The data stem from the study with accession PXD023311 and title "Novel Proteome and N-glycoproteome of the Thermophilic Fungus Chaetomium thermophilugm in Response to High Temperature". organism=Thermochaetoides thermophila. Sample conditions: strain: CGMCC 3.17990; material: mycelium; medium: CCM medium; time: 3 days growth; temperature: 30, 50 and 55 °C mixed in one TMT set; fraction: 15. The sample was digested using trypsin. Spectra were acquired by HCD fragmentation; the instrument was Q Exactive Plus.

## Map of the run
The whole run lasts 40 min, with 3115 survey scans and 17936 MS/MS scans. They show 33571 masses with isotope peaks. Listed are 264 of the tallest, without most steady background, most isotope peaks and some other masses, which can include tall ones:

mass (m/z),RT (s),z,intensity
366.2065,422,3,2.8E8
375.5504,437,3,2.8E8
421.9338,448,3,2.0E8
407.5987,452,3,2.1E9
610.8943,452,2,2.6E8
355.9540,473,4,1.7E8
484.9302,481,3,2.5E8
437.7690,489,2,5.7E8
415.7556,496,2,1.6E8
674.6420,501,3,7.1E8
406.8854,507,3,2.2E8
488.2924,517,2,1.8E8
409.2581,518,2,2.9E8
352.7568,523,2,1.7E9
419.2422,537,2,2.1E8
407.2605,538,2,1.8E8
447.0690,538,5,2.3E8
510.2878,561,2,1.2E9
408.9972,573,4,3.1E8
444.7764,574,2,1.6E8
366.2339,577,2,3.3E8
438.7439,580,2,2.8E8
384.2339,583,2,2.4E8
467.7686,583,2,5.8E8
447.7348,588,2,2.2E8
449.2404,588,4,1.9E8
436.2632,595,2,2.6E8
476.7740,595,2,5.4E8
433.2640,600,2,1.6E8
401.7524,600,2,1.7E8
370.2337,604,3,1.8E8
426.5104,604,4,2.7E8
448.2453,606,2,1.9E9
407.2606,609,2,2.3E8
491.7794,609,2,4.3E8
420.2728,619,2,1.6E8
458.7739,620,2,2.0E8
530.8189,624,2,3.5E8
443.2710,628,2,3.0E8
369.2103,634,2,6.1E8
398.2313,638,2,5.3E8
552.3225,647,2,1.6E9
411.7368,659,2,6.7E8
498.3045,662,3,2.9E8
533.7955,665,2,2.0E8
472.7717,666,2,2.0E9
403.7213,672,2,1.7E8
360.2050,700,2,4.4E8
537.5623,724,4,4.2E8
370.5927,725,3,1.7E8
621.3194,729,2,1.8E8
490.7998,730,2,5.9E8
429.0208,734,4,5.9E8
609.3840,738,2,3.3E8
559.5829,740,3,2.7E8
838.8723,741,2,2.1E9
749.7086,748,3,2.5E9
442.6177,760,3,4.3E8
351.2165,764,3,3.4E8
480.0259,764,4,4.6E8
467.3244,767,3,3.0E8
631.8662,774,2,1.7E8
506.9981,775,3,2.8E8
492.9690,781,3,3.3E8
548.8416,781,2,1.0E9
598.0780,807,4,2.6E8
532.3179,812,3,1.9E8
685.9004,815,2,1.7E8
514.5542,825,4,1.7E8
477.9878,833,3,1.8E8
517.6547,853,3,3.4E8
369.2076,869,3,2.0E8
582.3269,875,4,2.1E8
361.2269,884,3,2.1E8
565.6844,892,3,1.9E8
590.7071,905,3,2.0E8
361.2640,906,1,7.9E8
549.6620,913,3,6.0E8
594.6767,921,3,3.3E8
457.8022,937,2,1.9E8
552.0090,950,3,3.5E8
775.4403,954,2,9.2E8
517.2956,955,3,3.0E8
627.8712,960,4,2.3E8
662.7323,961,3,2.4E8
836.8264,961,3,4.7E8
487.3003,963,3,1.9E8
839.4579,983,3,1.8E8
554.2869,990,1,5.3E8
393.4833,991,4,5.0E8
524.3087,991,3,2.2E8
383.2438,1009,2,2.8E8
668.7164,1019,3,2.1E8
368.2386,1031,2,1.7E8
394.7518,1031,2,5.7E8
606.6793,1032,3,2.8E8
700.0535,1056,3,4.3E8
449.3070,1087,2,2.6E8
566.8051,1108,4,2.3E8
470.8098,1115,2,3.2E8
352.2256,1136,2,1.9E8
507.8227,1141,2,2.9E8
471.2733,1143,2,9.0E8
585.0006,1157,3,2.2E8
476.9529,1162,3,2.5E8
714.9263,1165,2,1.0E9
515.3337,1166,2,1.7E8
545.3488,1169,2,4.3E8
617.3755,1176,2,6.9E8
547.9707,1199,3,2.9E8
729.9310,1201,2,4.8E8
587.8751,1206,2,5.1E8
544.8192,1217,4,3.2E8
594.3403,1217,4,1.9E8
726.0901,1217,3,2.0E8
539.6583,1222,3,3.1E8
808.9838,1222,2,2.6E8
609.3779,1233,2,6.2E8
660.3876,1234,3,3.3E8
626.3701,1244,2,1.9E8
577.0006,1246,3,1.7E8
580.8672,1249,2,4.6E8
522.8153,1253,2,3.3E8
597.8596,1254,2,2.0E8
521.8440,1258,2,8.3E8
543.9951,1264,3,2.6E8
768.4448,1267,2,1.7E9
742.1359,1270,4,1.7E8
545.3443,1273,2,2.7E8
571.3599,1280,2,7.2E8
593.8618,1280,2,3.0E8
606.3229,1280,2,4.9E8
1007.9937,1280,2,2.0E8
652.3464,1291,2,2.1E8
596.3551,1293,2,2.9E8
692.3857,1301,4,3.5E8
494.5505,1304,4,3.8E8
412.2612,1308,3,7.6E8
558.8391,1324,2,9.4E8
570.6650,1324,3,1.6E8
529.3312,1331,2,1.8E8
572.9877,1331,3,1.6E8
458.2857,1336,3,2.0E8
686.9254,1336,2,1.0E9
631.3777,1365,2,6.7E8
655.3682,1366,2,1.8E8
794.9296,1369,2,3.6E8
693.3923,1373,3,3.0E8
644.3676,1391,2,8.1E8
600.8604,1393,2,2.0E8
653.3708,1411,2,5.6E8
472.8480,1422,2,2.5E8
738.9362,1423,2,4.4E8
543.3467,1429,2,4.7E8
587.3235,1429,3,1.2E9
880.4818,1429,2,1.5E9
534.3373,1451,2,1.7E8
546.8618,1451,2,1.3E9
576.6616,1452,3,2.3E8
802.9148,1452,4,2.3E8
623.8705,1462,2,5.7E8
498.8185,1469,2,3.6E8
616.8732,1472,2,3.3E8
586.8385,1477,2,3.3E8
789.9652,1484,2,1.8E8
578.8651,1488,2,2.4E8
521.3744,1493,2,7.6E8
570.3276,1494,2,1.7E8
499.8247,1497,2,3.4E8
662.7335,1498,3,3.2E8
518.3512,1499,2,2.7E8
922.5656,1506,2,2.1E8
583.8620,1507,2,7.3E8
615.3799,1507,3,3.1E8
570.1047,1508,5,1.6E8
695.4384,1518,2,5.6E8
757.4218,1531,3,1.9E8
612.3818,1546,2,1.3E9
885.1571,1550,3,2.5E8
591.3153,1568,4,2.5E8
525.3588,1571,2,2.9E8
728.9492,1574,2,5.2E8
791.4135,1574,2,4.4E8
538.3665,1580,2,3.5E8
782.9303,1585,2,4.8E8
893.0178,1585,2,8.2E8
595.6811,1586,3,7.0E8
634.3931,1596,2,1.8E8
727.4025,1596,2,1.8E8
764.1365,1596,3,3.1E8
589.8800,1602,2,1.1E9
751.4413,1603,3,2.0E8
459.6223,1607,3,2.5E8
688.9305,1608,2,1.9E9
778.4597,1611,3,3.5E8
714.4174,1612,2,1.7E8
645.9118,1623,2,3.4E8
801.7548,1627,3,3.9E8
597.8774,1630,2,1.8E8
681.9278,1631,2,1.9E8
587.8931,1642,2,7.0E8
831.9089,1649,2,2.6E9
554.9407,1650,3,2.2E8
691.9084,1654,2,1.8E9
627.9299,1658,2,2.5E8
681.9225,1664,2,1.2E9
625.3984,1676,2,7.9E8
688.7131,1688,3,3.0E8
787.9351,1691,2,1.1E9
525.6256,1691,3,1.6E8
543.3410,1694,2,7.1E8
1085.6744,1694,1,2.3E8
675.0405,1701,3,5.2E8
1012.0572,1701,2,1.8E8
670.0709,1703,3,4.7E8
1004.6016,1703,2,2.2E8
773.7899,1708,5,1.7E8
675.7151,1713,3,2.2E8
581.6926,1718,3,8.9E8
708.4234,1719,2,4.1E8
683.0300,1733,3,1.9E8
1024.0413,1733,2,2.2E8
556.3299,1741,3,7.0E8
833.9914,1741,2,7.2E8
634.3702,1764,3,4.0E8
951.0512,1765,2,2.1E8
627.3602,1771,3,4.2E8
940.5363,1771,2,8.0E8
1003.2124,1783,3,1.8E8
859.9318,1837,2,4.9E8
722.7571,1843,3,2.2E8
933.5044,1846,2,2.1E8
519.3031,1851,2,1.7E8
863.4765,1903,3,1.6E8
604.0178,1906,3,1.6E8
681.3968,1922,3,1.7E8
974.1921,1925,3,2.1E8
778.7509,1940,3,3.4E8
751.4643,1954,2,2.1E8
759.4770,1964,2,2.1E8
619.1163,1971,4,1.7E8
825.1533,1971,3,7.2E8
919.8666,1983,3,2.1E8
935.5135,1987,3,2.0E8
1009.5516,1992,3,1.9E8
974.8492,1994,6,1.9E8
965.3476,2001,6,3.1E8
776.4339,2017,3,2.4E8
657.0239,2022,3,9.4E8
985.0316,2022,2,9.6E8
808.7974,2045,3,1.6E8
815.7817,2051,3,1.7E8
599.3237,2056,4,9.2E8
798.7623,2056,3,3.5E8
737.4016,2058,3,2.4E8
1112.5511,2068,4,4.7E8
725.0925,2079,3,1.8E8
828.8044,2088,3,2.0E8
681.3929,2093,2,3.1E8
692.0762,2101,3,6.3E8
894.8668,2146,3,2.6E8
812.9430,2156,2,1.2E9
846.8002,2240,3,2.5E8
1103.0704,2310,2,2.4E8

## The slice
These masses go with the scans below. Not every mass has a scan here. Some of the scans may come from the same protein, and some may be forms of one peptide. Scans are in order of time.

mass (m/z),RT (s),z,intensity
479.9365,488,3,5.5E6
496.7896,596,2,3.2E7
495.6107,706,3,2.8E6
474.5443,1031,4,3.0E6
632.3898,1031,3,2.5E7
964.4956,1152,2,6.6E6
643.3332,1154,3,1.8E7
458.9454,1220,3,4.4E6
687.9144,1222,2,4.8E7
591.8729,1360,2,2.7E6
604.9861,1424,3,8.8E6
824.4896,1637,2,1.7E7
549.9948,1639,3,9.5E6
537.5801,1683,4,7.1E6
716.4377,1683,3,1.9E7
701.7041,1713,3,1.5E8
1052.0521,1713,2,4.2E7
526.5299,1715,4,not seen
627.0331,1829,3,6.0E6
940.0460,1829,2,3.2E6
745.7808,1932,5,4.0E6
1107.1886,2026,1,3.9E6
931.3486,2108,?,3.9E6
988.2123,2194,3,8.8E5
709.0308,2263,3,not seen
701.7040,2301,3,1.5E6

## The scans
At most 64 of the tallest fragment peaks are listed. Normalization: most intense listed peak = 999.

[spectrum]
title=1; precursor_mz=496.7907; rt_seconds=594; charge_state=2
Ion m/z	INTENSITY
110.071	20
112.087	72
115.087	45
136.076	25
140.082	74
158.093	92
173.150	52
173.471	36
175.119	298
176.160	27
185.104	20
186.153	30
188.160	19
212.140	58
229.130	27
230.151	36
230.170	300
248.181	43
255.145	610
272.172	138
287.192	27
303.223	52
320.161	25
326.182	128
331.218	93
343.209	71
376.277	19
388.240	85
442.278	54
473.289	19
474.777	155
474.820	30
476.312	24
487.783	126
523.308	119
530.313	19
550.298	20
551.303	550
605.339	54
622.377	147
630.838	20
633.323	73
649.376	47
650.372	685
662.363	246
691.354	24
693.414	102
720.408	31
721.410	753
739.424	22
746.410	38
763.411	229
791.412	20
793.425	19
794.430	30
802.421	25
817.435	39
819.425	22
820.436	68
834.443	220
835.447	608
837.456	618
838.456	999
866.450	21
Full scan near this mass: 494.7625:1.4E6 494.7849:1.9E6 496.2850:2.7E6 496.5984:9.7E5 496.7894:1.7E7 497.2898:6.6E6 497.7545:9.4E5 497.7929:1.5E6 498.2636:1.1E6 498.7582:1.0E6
Ion assignments: [(112.087, "R-NH3 immonium"), (136.076, "Y immonium"), (158.093, "y1-NH3"), (175.119, "y1"), (230.170, "cleaved tag"), (255.145, "y2-NH3"), (272.172, "y2"), (303.223, "a1"), (320.161, "internal GYV"), (326.182, "y3-NH3"), (331.218, "b1"), (343.209, "y3"), (388.240, "b2"), (442.278, "y4"), (487.783, "parent-H2O++"), (523.308, "a3"), (551.303, "b3"), (605.339, "y5"), (622.377, "a4"), (650.372, "b4"), (662.363, "y6"), (693.414, "a5"), (721.410, "b5")]
Candidate: (+229.16)-TGYVAPR (99%)
Protein: Translocation protein SEC62 (CTHT_0038490, G0S8L3, Chaetomium thermophilum)

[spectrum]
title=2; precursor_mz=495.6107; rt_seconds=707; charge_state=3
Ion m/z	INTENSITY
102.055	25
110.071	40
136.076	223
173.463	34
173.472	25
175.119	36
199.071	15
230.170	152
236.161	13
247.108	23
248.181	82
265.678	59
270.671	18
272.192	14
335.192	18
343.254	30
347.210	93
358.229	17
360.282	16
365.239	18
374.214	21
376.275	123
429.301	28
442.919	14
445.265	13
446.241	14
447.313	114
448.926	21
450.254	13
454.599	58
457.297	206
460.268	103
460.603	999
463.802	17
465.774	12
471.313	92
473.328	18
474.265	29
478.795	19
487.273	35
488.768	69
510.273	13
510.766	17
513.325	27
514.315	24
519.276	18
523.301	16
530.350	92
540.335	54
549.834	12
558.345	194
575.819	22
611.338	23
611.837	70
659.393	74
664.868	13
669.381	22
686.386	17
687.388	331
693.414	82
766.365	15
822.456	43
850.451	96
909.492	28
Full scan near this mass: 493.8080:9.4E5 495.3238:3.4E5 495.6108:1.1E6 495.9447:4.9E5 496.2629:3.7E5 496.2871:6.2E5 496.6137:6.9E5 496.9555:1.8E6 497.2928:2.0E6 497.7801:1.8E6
Ion assignments: no ion series assigned
Candidate: no confident match

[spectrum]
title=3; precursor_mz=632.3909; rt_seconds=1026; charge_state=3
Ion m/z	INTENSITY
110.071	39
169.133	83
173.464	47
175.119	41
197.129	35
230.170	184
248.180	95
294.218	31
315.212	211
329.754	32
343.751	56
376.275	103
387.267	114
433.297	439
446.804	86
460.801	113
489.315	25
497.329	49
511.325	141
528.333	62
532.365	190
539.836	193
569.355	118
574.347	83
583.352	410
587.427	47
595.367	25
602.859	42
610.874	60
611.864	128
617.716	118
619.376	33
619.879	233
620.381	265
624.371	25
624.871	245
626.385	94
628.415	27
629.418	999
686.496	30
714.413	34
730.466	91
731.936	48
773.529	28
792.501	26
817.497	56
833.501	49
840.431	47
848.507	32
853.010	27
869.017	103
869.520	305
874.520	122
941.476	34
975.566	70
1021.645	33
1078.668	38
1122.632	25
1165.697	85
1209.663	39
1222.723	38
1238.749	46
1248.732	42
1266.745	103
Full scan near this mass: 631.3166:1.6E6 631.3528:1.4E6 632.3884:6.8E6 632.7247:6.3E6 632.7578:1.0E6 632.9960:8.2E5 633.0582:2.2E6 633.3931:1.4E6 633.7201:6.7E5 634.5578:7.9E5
Ion assignments: [(169.133, "internal PV-CO"), (197.129, "internal PV"), (230.170, "cleaved tag"), (294.218, "b1++"), (315.212, "y4++"), (343.751, "b2++"), (376.275, "y1"), (387.267, "b3++"), (433.297, "y2"), (460.801, "b4++"), (511.325, "b5++"), (532.365, "y3"), (539.836, "b6++"), (574.347, "b7-H2O++"), (583.352, "b7++"), (587.427, "b1"), (624.871, "b8-H2O++"), (626.385, "parent-H2O+++"), (629.418, "y4"), (686.496, "b2"), (730.466, "y5"), (731.936, "b10++"), (773.529, "b3"), (817.497, "y6"), (874.520, "y7"), (975.566, "y8"), (1021.645, "b5"), (1078.668, "b6"), (1122.632, "y9"), (1165.697, "b7"), (1209.663, "y10"), (1238.749, "a8"), (1248.732, "b8-H2O"), (1266.745, "b8")]
Candidate: (+229.16)-K(+229.16)VSFTGSTPVGK(+229.16) (99%)
Protein: Succinate-semialdehyde dehydrogenase (CTHT_0073510, G0SHV5, Chaetomium thermophilum)

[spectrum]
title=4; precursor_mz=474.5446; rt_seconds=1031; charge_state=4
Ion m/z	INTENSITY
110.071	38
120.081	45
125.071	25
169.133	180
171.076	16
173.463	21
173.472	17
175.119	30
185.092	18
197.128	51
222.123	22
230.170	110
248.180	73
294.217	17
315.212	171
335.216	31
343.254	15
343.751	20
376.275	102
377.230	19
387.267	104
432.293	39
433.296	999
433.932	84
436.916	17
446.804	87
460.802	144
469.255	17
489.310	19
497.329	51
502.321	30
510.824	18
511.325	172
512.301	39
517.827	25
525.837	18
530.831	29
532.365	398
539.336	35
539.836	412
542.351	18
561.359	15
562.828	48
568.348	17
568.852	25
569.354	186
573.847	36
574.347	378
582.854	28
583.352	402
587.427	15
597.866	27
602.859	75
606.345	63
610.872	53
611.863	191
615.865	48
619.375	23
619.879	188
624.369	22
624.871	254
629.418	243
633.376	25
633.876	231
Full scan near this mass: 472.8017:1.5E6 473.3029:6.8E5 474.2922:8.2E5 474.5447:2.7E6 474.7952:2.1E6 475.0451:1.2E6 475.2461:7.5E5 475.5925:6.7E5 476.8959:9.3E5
The same neutral mass as scan 3, in a different charge state and at about the same time. The peaks in common include that scan's b5++, b6++, b7++, y1, y2, y3, y4 and y4++.
Ion assignments: [(120.081, "F immonium"), (169.133, "internal PV-CO"), (197.128, "internal PV"), (230.170, "cleaved tag"), (294.217, "b1++"), (315.212, "y4++"), (343.751, "b2++"), (376.275, "y1"), (387.267, "b3++"), (433.296, "y2"), (460.802, "b4++"), (502.321, "b5-H2O++"), (511.325, "b5++"), (530.831, "b6-H2O++"), (532.365, "y3"), (539.836, "b6++"), (574.347, "b7-H2O++"), (583.352, "b7++"), (587.427, "b1"), (624.871, "b8-H2O++"), (629.418, "y4"), (633.876, "b8++")]
Candidate: (+229.16)-K(+229.16)VSFTGSTPVGK(+229.16) (99%)
Protein: Succinate-semialdehyde dehydrogenase (CTHT_0073510, G0SHV5, Chaetomium thermophilum)

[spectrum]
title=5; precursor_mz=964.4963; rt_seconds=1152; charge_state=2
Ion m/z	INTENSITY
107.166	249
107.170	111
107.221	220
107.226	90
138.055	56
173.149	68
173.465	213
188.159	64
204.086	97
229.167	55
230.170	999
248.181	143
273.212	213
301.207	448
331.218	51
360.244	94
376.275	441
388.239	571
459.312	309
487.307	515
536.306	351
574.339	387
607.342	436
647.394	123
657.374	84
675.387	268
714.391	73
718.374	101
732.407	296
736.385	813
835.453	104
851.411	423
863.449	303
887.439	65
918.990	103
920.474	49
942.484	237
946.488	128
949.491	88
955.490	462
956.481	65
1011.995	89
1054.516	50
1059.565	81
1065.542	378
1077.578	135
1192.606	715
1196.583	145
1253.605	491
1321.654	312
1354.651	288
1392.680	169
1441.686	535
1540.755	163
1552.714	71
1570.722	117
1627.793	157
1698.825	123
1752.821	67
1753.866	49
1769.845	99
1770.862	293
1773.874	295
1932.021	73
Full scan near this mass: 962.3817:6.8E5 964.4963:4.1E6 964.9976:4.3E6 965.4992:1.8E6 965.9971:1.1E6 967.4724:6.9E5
Ion assignments: [(230.170, "cleaved tag"), (273.212, "a1"), (301.207, "b1"), (360.244, "a2"), (376.275, "y1"), (388.239, "b2"), (459.312, "a3"), (487.307, "b3"), (536.306, "y2"), (574.339, "b4"), (607.342, "y3"), (647.394, "a5"), (657.374, "b5-H2O"), (675.387, "b5"), (714.391, "b6-H2O"), (718.374, "y4-H2O"), (732.407, "b6"), (736.385, "y4"), (835.453, "a7"), (851.411, "y5"), (863.449, "b7"), (946.488, "b8-H2O"), (955.490, "parent-H2O++"), (1059.565, "b9-H2O"), (1065.542, "y7"), (1077.578, "b9"), (1192.606, "b10"), (1196.583, "y8"), (1253.605, "y9"), (1321.654, "b11"), (1354.651, "y10"), (1392.680, "b12"), (1441.686, "y11"), (1540.755, "y12"), (1552.714, "b13"), (1627.793, "y13")]
Candidate: (+229.16)-ASVSTGMTLDEAC(+57.02)K(+229.16) (99%)
Protein: Mitochondrial import inner membrane translocase subunit TIM16 (CTHT_0044620, G0S956, Chaetomium thermophilum)

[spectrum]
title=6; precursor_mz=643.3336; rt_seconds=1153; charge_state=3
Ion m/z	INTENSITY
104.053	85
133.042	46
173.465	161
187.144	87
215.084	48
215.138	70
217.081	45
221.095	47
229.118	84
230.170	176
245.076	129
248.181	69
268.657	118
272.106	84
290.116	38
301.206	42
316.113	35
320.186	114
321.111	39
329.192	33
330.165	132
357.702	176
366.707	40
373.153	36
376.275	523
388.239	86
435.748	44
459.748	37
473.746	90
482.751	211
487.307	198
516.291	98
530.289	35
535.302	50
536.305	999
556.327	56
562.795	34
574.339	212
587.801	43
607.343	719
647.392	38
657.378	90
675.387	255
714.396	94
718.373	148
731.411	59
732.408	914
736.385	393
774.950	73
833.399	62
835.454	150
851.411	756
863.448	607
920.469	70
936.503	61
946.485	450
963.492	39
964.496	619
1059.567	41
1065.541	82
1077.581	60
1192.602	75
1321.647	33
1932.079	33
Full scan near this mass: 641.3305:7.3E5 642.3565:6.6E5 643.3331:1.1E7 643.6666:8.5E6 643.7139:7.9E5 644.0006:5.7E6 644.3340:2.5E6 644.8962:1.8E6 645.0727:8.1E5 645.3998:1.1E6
The same neutral mass as scan 5, at another charge and at about the same time. Shared peaks include scan 5's b10, b11, y1, y2, y3, y4, y5 and y7.
Ion assignments: [(104.053, "M immonium"), (133.042, "C(cam) immonium"), (187.144, "internal TL-CO"), (215.138, "internal TL"), (217.081, "internal DE-CO"), (229.118, "internal LD"), (230.170, "cleaved tag"), (245.076, "internal DE"), (268.657, "y2++"), (272.106, "internal TGM-H2O"), (290.116, "internal TGM"), (301.206, "b1"), (316.113, "internal DEA"), (330.165, "internal TLD"), (376.275, "y1"), (388.239, "b2"), (473.746, "y6-H2O++"), (482.751, "y6++"), (487.307, "b3"), (536.305, "y2"), (556.327, "b4-H2O"), (574.339, "b4"), (607.343, "y3"), (647.392, "a5"), (657.378, "b5-H2O"), (675.387, "b5"), (714.396, "b6-H2O"), (718.373, "y4-H2O"), (732.408, "b6"), (736.385, "y4"), (833.399, "y5-H2O"), (835.454, "a7"), (851.411, "y5"), (863.448, "b7"), (936.503, "a8"), (946.485, "b8-H2O"), (964.496, "b8"), (1059.567, "b9-H2O"), (1065.541, "y7"), (1077.581, "b9"), (1192.602, "b10"), (1321.647, "b11")]
Candidate: (+229.16)-ASVSTGMTLDEAC(+57.02)K(+229.16) (99%)
Protein: Mitochondrial import inner membrane translocase subunit TIM16 (CTHT_0044620, G0S956, Chaetomium thermophilum)

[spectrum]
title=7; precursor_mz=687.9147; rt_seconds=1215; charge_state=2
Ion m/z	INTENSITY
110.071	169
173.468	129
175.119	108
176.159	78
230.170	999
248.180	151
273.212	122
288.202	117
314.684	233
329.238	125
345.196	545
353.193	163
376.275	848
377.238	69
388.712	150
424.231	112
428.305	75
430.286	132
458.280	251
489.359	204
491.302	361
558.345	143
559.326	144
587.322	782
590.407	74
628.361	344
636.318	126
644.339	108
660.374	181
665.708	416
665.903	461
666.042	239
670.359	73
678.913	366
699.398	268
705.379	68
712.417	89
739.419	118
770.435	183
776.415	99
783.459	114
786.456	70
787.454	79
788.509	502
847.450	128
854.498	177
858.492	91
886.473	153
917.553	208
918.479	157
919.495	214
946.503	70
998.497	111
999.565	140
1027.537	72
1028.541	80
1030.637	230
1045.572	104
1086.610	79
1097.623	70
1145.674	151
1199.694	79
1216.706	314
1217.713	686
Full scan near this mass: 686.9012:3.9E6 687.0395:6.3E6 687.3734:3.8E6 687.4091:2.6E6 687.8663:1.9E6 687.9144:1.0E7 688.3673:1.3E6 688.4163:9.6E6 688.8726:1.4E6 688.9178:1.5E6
Ion assignments: [(230.170, "cleaved tag"), (345.196, "b1"), (376.275, "y1"), (430.286, "a2"), (458.280, "b2"), (489.359, "y2"), (559.326, "a3"), (587.322, "b3"), (590.407, "y3"), (670.359, "b4-H2O"), (678.913, "parent-H2O++"), (788.509, "y5"), (886.473, "b6"), (917.553, "y6"), (999.565, "b7"), (1030.637, "y7")]
Candidate: (+229.16)-DLETPTLK(+229.16) (99%)
Protein: Uncharacterized protein (CTHT_0053670, G0SBI2, Chaetomium thermophilum)
Looks chimeric with: (+229.16)-NTLM(+15.99)AAALEQAAHDK(+229.16)/3 at m/z 686.71, with y2 491.302, b3 558.345, y3 628.361, y4 699.398, b4 705.379, y5 770.435, b5 776.415, b6 847.450, y7 1027.537

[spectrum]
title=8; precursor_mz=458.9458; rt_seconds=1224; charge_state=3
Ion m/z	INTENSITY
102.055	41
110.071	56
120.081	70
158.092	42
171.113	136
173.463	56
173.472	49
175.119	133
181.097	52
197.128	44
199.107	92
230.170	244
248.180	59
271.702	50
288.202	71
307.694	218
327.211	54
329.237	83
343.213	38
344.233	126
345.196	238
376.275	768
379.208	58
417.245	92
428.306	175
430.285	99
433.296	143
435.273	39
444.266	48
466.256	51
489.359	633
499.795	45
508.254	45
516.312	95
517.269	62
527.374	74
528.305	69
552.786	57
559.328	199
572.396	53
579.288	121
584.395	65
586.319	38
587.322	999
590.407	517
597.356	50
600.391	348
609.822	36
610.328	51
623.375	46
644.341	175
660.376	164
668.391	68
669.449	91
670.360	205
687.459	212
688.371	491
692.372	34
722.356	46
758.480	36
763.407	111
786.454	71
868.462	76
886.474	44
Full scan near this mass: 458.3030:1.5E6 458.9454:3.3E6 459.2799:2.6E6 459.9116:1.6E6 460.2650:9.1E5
The same neutral mass as scan 7, at another charge and at about the same time. Recurring here: that scan's b1, b3, b6, y1, y2 and y3.
Ion assignments: [(102.055, "E immonium"), (171.113, "internal TP-CO"), (181.097, "internal TP-H2O"), (199.107, "internal TP"), (230.170, "cleaved tag"), (344.233, "y4++"), (345.196, "b1"), (376.275, "y1"), (430.285, "a2"), (489.359, "y2"), (559.328, "a3"), (572.396, "y3-H2O"), (587.322, "b3"), (590.407, "y3"), (660.376, "a4"), (669.449, "y4-H2O"), (670.360, "b4-H2O"), (687.459, "y4"), (688.371, "b4"), (868.462, "b6-H2O"), (886.474, "b6")]
Candidate: (+229.16)-DLETPTLK(+229.16) (99%)
Protein: Uncharacterized protein (CTHT_0053670, G0SBI2, Chaetomium thermophilum)
Looks chimeric with: (+229.16)-RLDAIAEGFR/3 at m/z 459.60, with y1 175.119, y3 379.208, y4 508.254, y5 579.288, y6 692.372, y7 763.407

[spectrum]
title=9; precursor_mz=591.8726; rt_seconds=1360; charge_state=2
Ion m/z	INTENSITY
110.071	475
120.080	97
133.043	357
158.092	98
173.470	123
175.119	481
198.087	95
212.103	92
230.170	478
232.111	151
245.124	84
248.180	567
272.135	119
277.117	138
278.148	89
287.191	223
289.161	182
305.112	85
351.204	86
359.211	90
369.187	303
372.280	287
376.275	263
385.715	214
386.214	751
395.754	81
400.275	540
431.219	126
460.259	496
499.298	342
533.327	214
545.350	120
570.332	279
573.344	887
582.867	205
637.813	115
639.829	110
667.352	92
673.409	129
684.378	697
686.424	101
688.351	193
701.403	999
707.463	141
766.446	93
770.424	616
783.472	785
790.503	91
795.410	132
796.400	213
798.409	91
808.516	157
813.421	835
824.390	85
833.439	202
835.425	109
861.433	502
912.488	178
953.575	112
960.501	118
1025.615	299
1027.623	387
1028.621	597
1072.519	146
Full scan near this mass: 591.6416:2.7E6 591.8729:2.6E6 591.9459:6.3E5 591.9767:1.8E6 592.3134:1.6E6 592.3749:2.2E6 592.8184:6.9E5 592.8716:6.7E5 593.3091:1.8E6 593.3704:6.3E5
Ion assignments: [(158.092, "y1-NH3"), (175.119, "y1"), (230.170, "cleaved tag"), (245.124, "y2-NH3"), (287.191, "b1"), (372.280, "a2"), (400.275, "b2"), (582.867, "parent-H2O++"), (686.424, "y6"), (707.463, "b5"), (766.446, "y7-NH3"), (783.472, "y7"), (790.503, "b6-H2O"), (808.516, "b6")]
Candidate: (+229.16)-GLPPITLSR (99%)
Protein: tRNA uridine 5-carboxymethylaminomethyl modification enzyme C-terminal subdomain domain-containing protein (CTHT_0023580, G0S501, Chaetomium thermophilum)

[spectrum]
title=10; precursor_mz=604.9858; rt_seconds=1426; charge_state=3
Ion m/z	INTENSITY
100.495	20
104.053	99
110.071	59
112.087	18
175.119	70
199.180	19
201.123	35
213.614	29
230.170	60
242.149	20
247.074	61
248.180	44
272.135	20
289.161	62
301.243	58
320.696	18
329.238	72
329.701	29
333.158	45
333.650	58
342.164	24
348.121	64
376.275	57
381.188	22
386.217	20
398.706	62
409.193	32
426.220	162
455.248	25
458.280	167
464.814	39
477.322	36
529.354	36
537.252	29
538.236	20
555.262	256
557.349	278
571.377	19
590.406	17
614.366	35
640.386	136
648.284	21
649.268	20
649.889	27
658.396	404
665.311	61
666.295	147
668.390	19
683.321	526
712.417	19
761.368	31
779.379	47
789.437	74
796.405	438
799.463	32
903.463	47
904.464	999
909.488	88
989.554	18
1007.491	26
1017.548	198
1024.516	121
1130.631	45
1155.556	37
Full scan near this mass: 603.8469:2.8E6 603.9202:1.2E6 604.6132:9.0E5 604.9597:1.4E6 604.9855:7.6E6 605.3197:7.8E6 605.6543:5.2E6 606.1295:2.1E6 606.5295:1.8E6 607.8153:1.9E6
Ion assignments: [(104.053, "M immonium"), (110.071, "H immonium"), (112.087, "R-NH3 immonium"), (175.119, "y1"), (201.123, "internal VT"), (213.614, "y3++"), (230.170, "cleaved tag"), (242.149, "internal LQ"), (247.074, "internal MD"), (272.135, "y2-NH3"), (289.161, "y2"), (301.243, "a1"), (329.238, "b1"), (333.158, "y5-H2O++"), (333.650, "y5-NH3++"), (342.164, "y5++"), (348.121, "internal TMD"), (398.706, "y6++"), (409.193, "y3-NH3"), (426.220, "y3"), (455.248, "y7++"), (458.280, "b2"), (529.354, "a3"), (537.252, "y4-H2O"), (538.236, "y4-NH3"), (555.262, "y4"), (557.349, "b3"), (640.386, "b4-H2O"), (658.396, "b4"), (665.311, "y5-H2O"), (666.295, "y5-NH3"), (683.321, "y5"), (779.379, "y6-NH3"), (789.437, "b5"), (796.405, "y6"), (904.464, "b6"), (909.488, "y7"), (989.554, "a7"), (1007.491, "y8-NH3"), (1017.548, "b7"), (1024.516, "y8"), (1130.631, "b8"), (1155.556, "y9")]
Candidate: (+229.16)-VEVTMDILQEHNR (99%)
Protein: Vacuolar-sorting protein SNF7 (CTHT_0052810, G0SDS4, Chaetomium thermophilum)

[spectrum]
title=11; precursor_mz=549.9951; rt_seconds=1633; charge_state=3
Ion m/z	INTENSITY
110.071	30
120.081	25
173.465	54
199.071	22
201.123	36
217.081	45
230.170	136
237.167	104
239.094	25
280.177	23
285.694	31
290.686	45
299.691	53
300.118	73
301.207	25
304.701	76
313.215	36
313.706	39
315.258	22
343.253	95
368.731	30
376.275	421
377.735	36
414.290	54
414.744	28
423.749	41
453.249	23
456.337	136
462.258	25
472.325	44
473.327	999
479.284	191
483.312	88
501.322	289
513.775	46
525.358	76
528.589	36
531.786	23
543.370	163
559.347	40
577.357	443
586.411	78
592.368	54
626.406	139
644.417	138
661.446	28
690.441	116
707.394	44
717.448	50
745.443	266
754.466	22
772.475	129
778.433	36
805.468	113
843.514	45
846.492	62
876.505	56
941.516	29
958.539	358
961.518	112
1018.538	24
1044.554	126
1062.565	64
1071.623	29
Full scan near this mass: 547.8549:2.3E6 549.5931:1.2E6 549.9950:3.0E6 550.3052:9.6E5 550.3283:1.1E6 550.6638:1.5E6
Ion assignments: [(120.081, "F immonium"), (199.071, "internal TD-H2O"), (201.123, "internal LS"), (217.081, "internal TD"), (230.170, "cleaved tag"), (237.167, "y2++"), (301.207, "b1"), (376.275, "y1"), (414.290, "b2"), (473.327, "y2"), (483.312, "b3-H2O"), (501.322, "b3"), (586.411, "y3"), (717.448, "a5"), (745.443, "b5"), (846.492, "b6"), (961.518, "b7"), (1044.554, "b8-H2O"), (1062.565, "b8")]
Candidate: (+229.16)-ALSPFTDTLPK(+229.16) (99%)
Protein: Uncharacterized protein (CTHT_0017440, G0S2J4, Chaetomium thermophilum)

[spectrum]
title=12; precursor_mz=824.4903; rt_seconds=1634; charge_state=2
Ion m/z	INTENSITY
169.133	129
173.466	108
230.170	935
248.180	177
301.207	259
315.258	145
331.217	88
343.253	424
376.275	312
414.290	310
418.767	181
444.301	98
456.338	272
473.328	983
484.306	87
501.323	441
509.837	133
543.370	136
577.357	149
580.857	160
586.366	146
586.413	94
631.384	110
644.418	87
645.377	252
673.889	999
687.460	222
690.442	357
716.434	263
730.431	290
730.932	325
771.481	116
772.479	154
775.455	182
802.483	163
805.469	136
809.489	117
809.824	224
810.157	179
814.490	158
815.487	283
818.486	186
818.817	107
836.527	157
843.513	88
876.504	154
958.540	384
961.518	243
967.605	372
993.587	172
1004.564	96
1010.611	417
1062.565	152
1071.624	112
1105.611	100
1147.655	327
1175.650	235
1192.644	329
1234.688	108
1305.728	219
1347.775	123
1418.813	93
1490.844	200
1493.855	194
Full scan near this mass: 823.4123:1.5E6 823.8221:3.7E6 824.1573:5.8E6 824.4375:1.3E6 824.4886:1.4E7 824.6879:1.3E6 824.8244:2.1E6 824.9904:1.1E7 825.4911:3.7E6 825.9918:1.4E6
The same neutral mass as scan 11, at another charge and at about the same time. The peaks in common include scan 11's b1, b2, b3, b7, b8, y1, y2 and y3.
Ion assignments: [(230.170, "cleaved tag"), (301.207, "b1"), (376.275, "y1"), (414.290, "b2"), (473.328, "y2"), (501.323, "b3"), (586.413, "y3"), (687.460, "y4"), (802.483, "y5"), (815.487, "parent-H2O++"), (961.518, "b7"), (1062.565, "b8"), (1147.655, "y8"), (1175.650, "b9"), (1234.688, "y9"), (1347.775, "y10")]
Candidate: (+229.16)-ALSPFTDTLPK(+229.16) (99%)
Protein: Uncharacterized protein (CTHT_0017440, G0S2J4, Chaetomium thermophilum)

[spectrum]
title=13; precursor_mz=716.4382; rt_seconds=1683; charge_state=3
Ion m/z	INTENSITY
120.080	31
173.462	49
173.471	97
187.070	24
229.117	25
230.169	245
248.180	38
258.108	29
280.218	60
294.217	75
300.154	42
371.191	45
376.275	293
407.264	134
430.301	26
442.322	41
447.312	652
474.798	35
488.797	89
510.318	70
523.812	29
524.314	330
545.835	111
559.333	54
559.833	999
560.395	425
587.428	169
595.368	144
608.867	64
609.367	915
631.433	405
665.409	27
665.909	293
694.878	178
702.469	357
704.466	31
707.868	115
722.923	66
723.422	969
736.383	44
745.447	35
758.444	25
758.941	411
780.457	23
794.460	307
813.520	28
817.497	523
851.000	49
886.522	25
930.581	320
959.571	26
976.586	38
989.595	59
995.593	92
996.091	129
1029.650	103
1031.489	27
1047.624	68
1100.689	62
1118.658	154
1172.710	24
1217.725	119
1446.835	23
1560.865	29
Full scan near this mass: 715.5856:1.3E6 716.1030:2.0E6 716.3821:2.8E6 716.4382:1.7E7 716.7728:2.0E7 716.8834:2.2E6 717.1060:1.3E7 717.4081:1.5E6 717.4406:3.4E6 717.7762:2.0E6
Ion assignments: [(187.070, "internal DA"), (229.117, "internal LD"), (230.169, "cleaved tag"), (258.108, "internal DAA"), (294.217, "b1++"), (300.154, "internal LDA"), (371.191, "internal LDAA"), (376.275, "y1"), (407.264, "b3++"), (447.312, "y2"), (488.797, "b4++"), (524.314, "b5++"), (559.833, "b6++"), (560.395, "y3"), (587.428, "b1"), (609.367, "b7++"), (631.433, "y4"), (665.909, "b8++"), (702.469, "y5"), (723.422, "b9++"), (758.941, "b10++"), (794.460, "b11++"), (813.520, "b3"), (817.497, "y6"), (851.000, "b12++"), (886.522, "b13++"), (930.581, "y7"), (976.586, "b4"), (1029.650, "y8"), (1047.624, "b5"), (1100.689, "y9"), (1118.658, "b6"), (1217.725, "b7")]
Candidate: (+229.16)-K(+229.16)PEYAAVLDAAIAK(+229.16) (99%)
Protein: Transaldolase (CTHT_0013420, G0S1F6, Chaetomium thermophilum)

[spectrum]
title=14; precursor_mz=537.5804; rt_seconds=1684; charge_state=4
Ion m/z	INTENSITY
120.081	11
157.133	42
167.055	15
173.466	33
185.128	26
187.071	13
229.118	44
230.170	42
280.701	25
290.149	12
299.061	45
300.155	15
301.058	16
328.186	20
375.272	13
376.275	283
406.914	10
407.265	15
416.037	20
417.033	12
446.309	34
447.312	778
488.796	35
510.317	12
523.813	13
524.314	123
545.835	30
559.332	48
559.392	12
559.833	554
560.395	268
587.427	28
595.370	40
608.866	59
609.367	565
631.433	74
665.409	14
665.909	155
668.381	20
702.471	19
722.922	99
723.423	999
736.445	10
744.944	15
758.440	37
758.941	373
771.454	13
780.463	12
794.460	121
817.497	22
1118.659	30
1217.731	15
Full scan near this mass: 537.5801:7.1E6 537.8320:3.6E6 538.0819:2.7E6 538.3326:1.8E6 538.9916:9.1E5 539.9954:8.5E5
Same neutral mass as scan 13, at another charge and at about the same time. The peaks in common include scan 13's b10++, b11++, y1, y2, y3, y4, y5 and y6.
Ion assignments: [(157.133, "internal AI-CO"), (185.128, "internal AI"), (187.071, "internal DA"), (229.118, "internal LD"), (230.170, "cleaved tag"), (280.701, "y3++"), (300.155, "internal LDA"), (328.186, "internal VLD"), (376.275, "y1"), (407.265, "b3++"), (447.312, "y2"), (488.796, "b4++"), (524.314, "b5++"), (559.833, "b6++"), (560.395, "y3"), (587.427, "b1"), (609.367, "b7++"), (631.433, "y4"), (665.909, "b8++"), (702.471, "y5"), (723.423, "b9++"), (758.941, "b10++"), (794.460, "b11++"), (817.497, "y6"), (1118.659, "b6"), (1217.731, "b7")]
Candidate: (+229.16)-K(+229.16)PEYAAVLDAAIAK(+229.16) (99%)
Protein: Transaldolase (CTHT_0013420, G0S1F6, Chaetomium thermophilum)

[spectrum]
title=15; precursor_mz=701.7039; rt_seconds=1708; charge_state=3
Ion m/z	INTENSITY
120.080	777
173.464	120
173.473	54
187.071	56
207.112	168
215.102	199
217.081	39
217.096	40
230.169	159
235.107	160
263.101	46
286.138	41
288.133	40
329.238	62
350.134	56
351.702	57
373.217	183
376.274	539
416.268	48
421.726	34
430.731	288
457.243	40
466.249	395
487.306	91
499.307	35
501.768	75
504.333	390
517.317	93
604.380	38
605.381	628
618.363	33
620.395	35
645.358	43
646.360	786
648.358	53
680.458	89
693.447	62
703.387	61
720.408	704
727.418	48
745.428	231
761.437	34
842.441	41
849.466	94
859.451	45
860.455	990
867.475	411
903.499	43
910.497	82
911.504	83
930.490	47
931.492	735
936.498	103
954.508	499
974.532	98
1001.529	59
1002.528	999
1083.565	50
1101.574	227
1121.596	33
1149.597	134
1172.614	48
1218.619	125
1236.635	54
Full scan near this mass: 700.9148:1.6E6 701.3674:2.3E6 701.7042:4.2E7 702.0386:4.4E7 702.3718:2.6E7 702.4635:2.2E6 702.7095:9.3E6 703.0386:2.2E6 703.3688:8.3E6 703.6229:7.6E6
Ion assignments: [(120.080, "F immonium"), (187.071, "internal DA"), (207.112, "internal FS-CO"), (215.102, "internal VD"), (217.081, "internal DT"), (217.096, "internal FS-H2O"), (230.169, "cleaved tag"), (235.107, "internal FS"), (263.101, "internal FD"), (286.138, "internal VDA"), (329.238, "b1"), (350.134, "internal SFD"), (351.702, "y4-H2O++"), (376.274, "y1"), (416.268, "b2"), (487.306, "y2-NH3"), (499.307, "b3-H2O"), (504.333, "y2"), (517.317, "b3"), (605.381, "y3"), (618.363, "a4"), (646.360, "b4"), (703.387, "y4-NH3"), (720.408, "y4"), (727.418, "b5-H2O"), (745.428, "b5"), (842.441, "b6-H2O"), (849.466, "y5-H2O"), (860.455, "b6"), (867.475, "y5"), (903.499, "a7"), (931.492, "b7"), (936.498, "y6-H2O"), (954.508, "y6"), (974.532, "a8"), (1002.528, "b8"), (1083.565, "y7-H2O"), (1101.574, "y7"), (1121.596, "a9"), (1149.597, "b9"), (1172.614, "y8"), (1218.619, "b10-H2O"), (1236.635, "b10")]
Candidate: (+229.16)-VSTEVDAAFSFDTQK(+229.16) (99%)
Protein: Transaldolase (CTHT_0013420, G0S1F6, Chaetomium thermophilum)

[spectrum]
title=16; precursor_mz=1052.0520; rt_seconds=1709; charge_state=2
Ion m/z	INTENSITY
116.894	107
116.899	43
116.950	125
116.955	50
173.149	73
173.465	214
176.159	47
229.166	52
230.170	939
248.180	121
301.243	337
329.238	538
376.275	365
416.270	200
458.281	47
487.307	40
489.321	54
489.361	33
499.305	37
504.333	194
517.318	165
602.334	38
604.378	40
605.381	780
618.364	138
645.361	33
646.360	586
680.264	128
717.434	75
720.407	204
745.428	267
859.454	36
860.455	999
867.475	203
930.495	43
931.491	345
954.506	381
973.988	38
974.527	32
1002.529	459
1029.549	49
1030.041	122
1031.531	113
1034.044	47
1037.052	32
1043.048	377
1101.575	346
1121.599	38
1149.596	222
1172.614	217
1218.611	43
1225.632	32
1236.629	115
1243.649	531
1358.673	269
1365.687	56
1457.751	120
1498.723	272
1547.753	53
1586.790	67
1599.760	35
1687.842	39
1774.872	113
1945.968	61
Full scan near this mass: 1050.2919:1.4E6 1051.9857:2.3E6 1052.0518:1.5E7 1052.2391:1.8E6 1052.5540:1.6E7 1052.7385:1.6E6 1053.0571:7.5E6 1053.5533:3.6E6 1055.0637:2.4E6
Same neutral mass as scan 15, in a different charge state and at about the same time. The peaks in common include scan 15's y1, y2, y3, y4, y5, y6, y7 and y8.
Ion assignments: [(230.170, "cleaved tag"), (301.243, "a1"), (329.238, "b1"), (376.275, "y1"), (416.270, "b2"), (487.307, "y2-NH3"), (489.321, "a3"), (499.305, "b3-H2O"), (504.333, "y2"), (517.318, "b3"), (605.381, "y3"), (618.364, "a4"), (646.360, "b4"), (717.434, "a5"), (720.407, "y4"), (745.428, "b5"), (860.455, "b6"), (867.475, "y5"), (931.491, "b7"), (954.506, "y6"), (974.527, "a8"), (1002.529, "b8"), (1043.048, "parent-H2O++"), (1101.575, "y7"), (1121.599, "a9"), (1149.596, "b9"), (1172.614, "y8"), (1218.611, "b10-H2O"), (1225.632, "y9-H2O"), (1236.629, "b10"), (1243.649, "y9"), (1358.673, "y10"), (1365.687, "b11-H2O"), (1457.751, "y11"), (1498.723, "b12"), (1586.790, "y12"), (1599.760, "b13"), (1687.842, "y13"), (1774.872, "y14")]
Candidate: (+229.16)-VSTEVDAAFSFDTQK(+229.16) (99%)
Protein: Transaldolase (CTHT_0013420, G0S1F6, Chaetomium thermophilum)

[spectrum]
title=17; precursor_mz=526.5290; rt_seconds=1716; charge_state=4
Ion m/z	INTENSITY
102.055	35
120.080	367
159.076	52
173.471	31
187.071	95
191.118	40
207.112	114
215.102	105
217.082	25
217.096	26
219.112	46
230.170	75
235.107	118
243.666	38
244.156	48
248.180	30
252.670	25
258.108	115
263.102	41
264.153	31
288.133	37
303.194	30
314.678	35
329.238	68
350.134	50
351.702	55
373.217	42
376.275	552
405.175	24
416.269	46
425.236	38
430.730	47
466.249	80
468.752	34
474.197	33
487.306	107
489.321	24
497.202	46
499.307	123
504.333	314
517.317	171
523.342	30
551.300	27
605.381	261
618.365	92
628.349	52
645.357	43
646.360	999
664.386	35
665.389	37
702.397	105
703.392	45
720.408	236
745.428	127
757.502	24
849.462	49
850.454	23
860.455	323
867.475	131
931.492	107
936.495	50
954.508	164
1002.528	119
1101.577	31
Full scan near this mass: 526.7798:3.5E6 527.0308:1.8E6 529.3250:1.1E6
Same neutral mass as scan 16, in a different charge state and at about the same time. The peaks in common include scan 16's b8, y1, y2, y3, y4, y5, y6 and y7.
Ion assignments: [(102.055, "E immonium"), (120.080, "F immonium"), (159.076, "internal DA-CO"), (187.071, "internal DA"), (191.118, "internal AF-CO"), (207.112, "internal FS-CO"), (215.102, "internal VD"), (217.082, "internal DT"), (217.096, "internal FS-H2O"), (219.112, "internal AF"), (230.170, "cleaved tag"), (235.107, "internal FS"), (244.156, "y2-NH3++"), (252.670, "y2++"), (258.108, "internal DAA"), (263.102, "internal FD"), (303.194, "y3++"), (329.238, "b1"), (350.134, "internal SFD"), (351.702, "y4-H2O++"), (376.275, "y1"), (405.175, "internal DAAF"), (416.269, "b2"), (425.236, "y5-H2O++"), (468.752, "y6-H2O++"), (487.306, "y2-NH3"), (489.321, "a3"), (497.202, "internal FSFD"), (499.307, "b3-H2O"), (504.333, "y2"), (517.317, "b3"), (605.381, "y3"), (618.365, "a4"), (628.349, "b4-H2O"), (646.360, "b4"), (702.397, "y4-H2O"), (720.408, "y4"), (745.428, "b5"), (849.462, "y5-H2O"), (850.454, "y5-NH3"), (860.455, "b6"), (867.475, "y5"), (931.492, "b7"), (936.495, "y6-H2O"), (954.508, "y6"), (1002.528, "b8"), (1101.577, "y7")]
Candidate: (+229.16)-VSTEVDAAFSFDTQK(+229.16) (99%)
Protein: Transaldolase (CTHT_0013420, G0S1F6, Chaetomium thermophilum)

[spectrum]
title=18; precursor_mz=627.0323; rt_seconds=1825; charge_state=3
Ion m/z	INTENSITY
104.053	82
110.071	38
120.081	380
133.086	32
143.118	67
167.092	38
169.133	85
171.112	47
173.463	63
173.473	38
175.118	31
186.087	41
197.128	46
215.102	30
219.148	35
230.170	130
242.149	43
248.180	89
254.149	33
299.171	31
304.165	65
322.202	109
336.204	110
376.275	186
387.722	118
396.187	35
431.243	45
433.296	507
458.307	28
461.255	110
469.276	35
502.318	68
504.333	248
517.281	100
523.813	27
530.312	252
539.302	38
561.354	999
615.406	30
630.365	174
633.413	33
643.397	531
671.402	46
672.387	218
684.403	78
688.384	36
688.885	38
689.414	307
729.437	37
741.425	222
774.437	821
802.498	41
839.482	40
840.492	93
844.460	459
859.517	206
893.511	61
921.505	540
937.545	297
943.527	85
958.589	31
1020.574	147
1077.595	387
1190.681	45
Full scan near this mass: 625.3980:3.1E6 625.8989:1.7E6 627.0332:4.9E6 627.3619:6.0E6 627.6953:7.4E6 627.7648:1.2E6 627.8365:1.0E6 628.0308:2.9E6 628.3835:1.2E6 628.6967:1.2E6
Ion assignments: [(104.053, "M immonium"), (120.081, "F immonium"), (143.118, "internal GL-CO"), (171.112, "internal GL"), (186.087, "internal QG"), (230.170, "cleaved tag"), (242.149, "internal LQ"), (299.171, "internal GLQ"), (304.165, "internal FVG"), (376.275, "y1"), (431.243, "b2"), (433.296, "y2"), (502.318, "a3"), (504.333, "y3"), (530.312, "b3"), (561.354, "y4"), (615.406, "a4"), (643.397, "b4"), (672.387, "y5-NH3"), (689.414, "y5"), (774.437, "b5"), (802.498, "y6"), (859.517, "y7"), (893.511, "a6"), (921.505, "b6"), (958.589, "y8"), (1020.574, "b7"), (1077.595, "b8"), (1190.681, "b9")]
Candidate: (+229.16)-SNVIMFVGLQGAGK(+229.16) (99%)
Protein: Signal recognition particle 54 kDa protein (CTHT_0050420, G0SD15, Chaetomium thermophilum)

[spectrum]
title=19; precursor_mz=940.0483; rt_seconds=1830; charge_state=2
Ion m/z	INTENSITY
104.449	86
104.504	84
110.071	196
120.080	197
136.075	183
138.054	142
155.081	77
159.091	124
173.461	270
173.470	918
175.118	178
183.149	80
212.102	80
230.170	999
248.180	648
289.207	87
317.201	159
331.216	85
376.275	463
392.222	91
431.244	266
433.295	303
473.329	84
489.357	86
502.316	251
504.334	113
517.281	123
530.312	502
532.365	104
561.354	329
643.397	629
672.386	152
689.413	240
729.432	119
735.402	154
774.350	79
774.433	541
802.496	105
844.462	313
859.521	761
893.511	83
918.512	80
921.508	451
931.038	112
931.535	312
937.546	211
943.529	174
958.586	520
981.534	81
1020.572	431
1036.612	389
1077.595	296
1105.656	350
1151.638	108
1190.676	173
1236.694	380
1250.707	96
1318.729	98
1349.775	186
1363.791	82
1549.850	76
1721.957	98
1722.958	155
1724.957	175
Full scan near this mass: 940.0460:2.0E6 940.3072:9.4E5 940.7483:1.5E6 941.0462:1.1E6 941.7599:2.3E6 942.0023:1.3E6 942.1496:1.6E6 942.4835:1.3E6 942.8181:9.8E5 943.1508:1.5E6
The same neutral mass as scan 18, in a different charge state and at about the same time. Shared peaks include scan 18's y1, y2, y3, y4, y5, y6, y7 and y8.
Ion assignments: [(120.080, "F immonium"), (230.170, "cleaved tag"), (289.207, "a1"), (317.201, "b1"), (376.275, "y1"), (431.244, "b2"), (433.295, "y2"), (502.316, "a3"), (504.334, "y3"), (530.312, "b3"), (561.354, "y4"), (643.397, "b4"), (672.386, "y5-NH3"), (689.413, "y5"), (774.433, "b5"), (802.496, "y6"), (859.521, "y7"), (893.511, "a6"), (921.508, "b6"), (931.038, "parent-H2O++"), (931.535, "parent-NH3++"), (958.586, "y8"), (1020.572, "b7"), (1077.595, "b8"), (1105.656, "y9"), (1190.676, "b9"), (1236.694, "y10"), (1318.729, "b10"), (1349.775, "y11")]
Candidate: (+229.16)-SNVIMFVGLQGAGK(+229.16) (99%)
Protein: Signal recognition particle 54 kDa protein (CTHT_0050420, G0SD15, Chaetomium thermophilum)

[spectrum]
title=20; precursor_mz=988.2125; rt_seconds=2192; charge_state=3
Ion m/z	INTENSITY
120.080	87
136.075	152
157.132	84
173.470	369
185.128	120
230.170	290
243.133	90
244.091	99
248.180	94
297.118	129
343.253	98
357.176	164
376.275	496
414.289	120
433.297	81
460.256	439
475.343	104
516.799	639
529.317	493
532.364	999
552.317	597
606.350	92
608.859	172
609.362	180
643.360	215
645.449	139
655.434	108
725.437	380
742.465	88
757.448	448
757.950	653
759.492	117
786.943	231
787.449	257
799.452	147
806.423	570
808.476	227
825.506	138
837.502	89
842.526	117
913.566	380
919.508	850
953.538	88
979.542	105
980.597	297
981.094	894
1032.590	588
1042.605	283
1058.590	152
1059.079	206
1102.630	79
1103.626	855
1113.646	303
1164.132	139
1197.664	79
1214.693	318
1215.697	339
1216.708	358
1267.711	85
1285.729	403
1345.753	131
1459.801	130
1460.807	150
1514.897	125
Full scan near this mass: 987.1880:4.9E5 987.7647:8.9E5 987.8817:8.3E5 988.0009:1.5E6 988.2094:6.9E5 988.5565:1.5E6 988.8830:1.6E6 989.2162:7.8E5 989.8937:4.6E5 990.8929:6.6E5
Ion assignments: no ion series assigned
Candidate: unknown

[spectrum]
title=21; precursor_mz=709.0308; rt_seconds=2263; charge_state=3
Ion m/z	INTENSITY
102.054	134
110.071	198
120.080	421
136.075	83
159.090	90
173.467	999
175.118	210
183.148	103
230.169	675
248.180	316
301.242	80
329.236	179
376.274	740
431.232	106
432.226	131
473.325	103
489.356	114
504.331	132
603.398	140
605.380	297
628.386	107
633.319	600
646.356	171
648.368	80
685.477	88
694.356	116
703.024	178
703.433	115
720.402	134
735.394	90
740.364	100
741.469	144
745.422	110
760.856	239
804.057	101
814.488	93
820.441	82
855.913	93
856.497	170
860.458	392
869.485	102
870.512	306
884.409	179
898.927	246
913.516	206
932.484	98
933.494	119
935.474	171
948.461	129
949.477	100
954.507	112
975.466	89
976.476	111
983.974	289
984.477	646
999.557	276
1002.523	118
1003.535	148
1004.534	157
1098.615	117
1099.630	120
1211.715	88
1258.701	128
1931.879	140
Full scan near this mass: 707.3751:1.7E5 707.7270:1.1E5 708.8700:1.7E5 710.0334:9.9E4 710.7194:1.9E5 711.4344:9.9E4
Relative to scan 15, this peptide measures about 21.98 Da heavier. Shared peaks include scan 15's b1, b4, b5, b6, b8, y1, y2 and y3. Shifted by that mass: that scan's y6 to 976.476.
Ion assignments: [(102.054, "E immonium"), (120.080, "F immonium"), (230.169, "cleaved tag"), (301.242, "a1"), (329.236, "b1"), (376.274, "y1"), (504.331, "y2"), (605.380, "y3"), (633.319, "y9++"), (646.356, "b4"), (703.024, "parent-H2O+++"), (740.364, "y11++"), (745.422, "b5"), (860.458, "b6"), (898.927, "y14++"), (976.476, "y6"), (1002.523, "b8"), (1003.535, "b8 isotope"), (1004.534, "b8 2nd isotope")]
Candidate: (+229.16)-VSTEVDAAFSFDTQK(+229.16) plus a sodium ion in place of a proton (+21.982 Da), site not determined (90%)
Protein: Transaldolase (CTHT_0013420, G0S1F6, Chaetomium thermophilum)

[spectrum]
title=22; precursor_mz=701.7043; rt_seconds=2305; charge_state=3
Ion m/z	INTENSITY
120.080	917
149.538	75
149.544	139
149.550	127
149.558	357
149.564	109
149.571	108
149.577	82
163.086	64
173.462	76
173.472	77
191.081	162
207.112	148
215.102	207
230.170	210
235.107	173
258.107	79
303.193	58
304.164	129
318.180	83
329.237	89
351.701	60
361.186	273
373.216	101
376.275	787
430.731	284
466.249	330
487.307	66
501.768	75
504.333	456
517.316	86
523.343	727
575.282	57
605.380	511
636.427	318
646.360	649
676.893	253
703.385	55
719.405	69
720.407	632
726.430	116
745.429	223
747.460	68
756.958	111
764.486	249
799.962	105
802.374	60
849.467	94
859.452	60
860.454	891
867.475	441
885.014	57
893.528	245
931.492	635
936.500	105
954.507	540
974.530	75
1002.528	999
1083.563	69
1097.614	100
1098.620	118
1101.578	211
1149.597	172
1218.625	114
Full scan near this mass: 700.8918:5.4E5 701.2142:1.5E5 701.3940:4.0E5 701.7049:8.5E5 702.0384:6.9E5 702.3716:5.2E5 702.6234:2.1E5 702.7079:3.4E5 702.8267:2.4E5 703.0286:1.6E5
Same precursor as scan 15, but 10 min later. The peaks in common include that scan's b9, y1, y2, y3, y4, y5, y6 and y7.
Ion assignments: [(120.080, "F immonium"), (207.112, "internal FS-CO"), (215.102, "internal VD"), (230.170, "cleaved tag"), (235.107, "internal FS"), (258.107, "internal DAA"), (303.193, "y3++"), (329.237, "b1"), (351.701, "y4-H2O++"), (376.275, "y1"), (487.307, "y2-NH3"), (504.333, "y2"), (517.316, "b3"), (605.380, "y3"), (646.360, "b4"), (703.385, "y4-NH3"), (720.407, "y4"), (745.429, "b5"), (849.467, "y5-H2O"), (860.454, "b6"), (867.475, "y5"), (931.492, "b7"), (936.500, "y6-H2O"), (954.507, "y6"), (974.530, "a8"), (1002.528, "b8"), (1083.563, "y7-H2O"), (1101.578, "y7"), (1149.597, "b9"), (1218.625, "b10-H2O")]
Candidate: (+229.16)-VSTEVDAAFSFDTQK(+229.16) (99%)
Protein: Transaldolase (CTHT_0013420, G0S1F6, Chaetomium thermophilum)

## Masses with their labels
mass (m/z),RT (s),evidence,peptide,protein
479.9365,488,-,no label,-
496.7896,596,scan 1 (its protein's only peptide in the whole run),(+229.16)-TGYVAPR,Translocation protein SEC62 (G0S8L3) (rests on one peptide)
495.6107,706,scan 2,no label,-
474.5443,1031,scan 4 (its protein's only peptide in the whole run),(+229.16)-K(+229.16)VSFTGSTPVGK(+229.16),Succinate-semialdehyde dehydrogenase (G0SHV5) (rests on one peptide)
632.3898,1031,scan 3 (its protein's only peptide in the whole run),(+229.16)-K(+229.16)VSFTGSTPVGK(+229.16),Succinate-semialdehyde dehydrogenase (G0SHV5) (rests on one peptide)
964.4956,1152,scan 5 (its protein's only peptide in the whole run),(+229.16)-ASVSTGMTLDEAC(+57.02)K(+229.16),Mitochondrial import inner membrane translocase subunit TIM16 (G0S956) (rests on one peptide)
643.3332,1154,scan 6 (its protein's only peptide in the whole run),(+229.16)-ASVSTGMTLDEAC(+57.02)K(+229.16),Mitochondrial import inner membrane translocase subunit TIM16 (G0S956) (rests on one peptide)
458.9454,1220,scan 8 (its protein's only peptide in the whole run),(+229.16)-DLETPTLK(+229.16),Uncharacterized protein (G0SBI2) (rests on one peptide)
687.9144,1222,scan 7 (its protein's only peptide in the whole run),(+229.16)-DLETPTLK(+229.16),Uncharacterized protein (G0SBI2) (rests on one peptide)
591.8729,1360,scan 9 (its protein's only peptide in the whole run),(+229.16)-GLPPITLSR,tRNA uridine 5-carboxymethylaminomethyl modification enzyme C-terminal subdomain domain-containing protein (G0S501) (rests on one peptide)
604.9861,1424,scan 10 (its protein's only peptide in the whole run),(+229.16)-VEVTMDILQEHNR,Vacuolar-sorting protein SNF7 (G0SDS4) (rests on one peptide)
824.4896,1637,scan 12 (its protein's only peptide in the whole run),(+229.16)-ALSPFTDTLPK(+229.16),Uncharacterized protein (G0S2J4) (rests on one peptide)
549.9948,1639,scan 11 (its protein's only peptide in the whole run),(+229.16)-ALSPFTDTLPK(+229.16),Uncharacterized protein (G0S2J4) (rests on one peptide)
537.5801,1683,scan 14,(+229.16)-K(+229.16)PEYAAVLDAAIAK(+229.16),Transaldolase (G0S1F6)
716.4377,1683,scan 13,(+229.16)-K(+229.16)PEYAAVLDAAIAK(+229.16),Transaldolase (G0S1F6)
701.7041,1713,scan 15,(+229.16)-VSTEVDAAFSFDTQK(+229.16),Transaldolase (G0S1F6)
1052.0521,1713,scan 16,(+229.16)-VSTEVDAAFSFDTQK(+229.16),Transaldolase (G0S1F6)
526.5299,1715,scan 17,(+229.16)-VSTEVDAAFSFDTQK(+229.16),Transaldolase (G0S1F6)
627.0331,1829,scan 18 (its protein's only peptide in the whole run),(+229.16)-SNVIMFVGLQGAGK(+229.16),Signal recognition particle 54 kDa protein (G0SD15) (rests on one peptide)
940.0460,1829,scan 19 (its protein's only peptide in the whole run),(+229.16)-SNVIMFVGLQGAGK(+229.16),Signal recognition particle 54 kDa protein (G0SD15) (rests on one peptide)
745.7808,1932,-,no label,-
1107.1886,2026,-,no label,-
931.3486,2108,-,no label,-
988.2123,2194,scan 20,no label,-
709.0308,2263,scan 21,"(+229.16)-VSTEVDAAFSFDTQK(+229.16) and a sodium ion in place of a proton (+21.982 Da), position not fixed by the fragments",Transaldolase (G0S1F6)
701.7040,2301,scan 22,(+229.16)-VSTEVDAAFSFDTQK(+229.16),Transaldolase (G0S1F6)

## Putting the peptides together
- Scans 13, 14, 15, 16, 17, 21 and 22: 2 peptides of Transaldolase (CTHT_0013420, G0S1F6, Chaetomium thermophilum). These scans cover residues 46-59 and 94-108 of its 321 residues.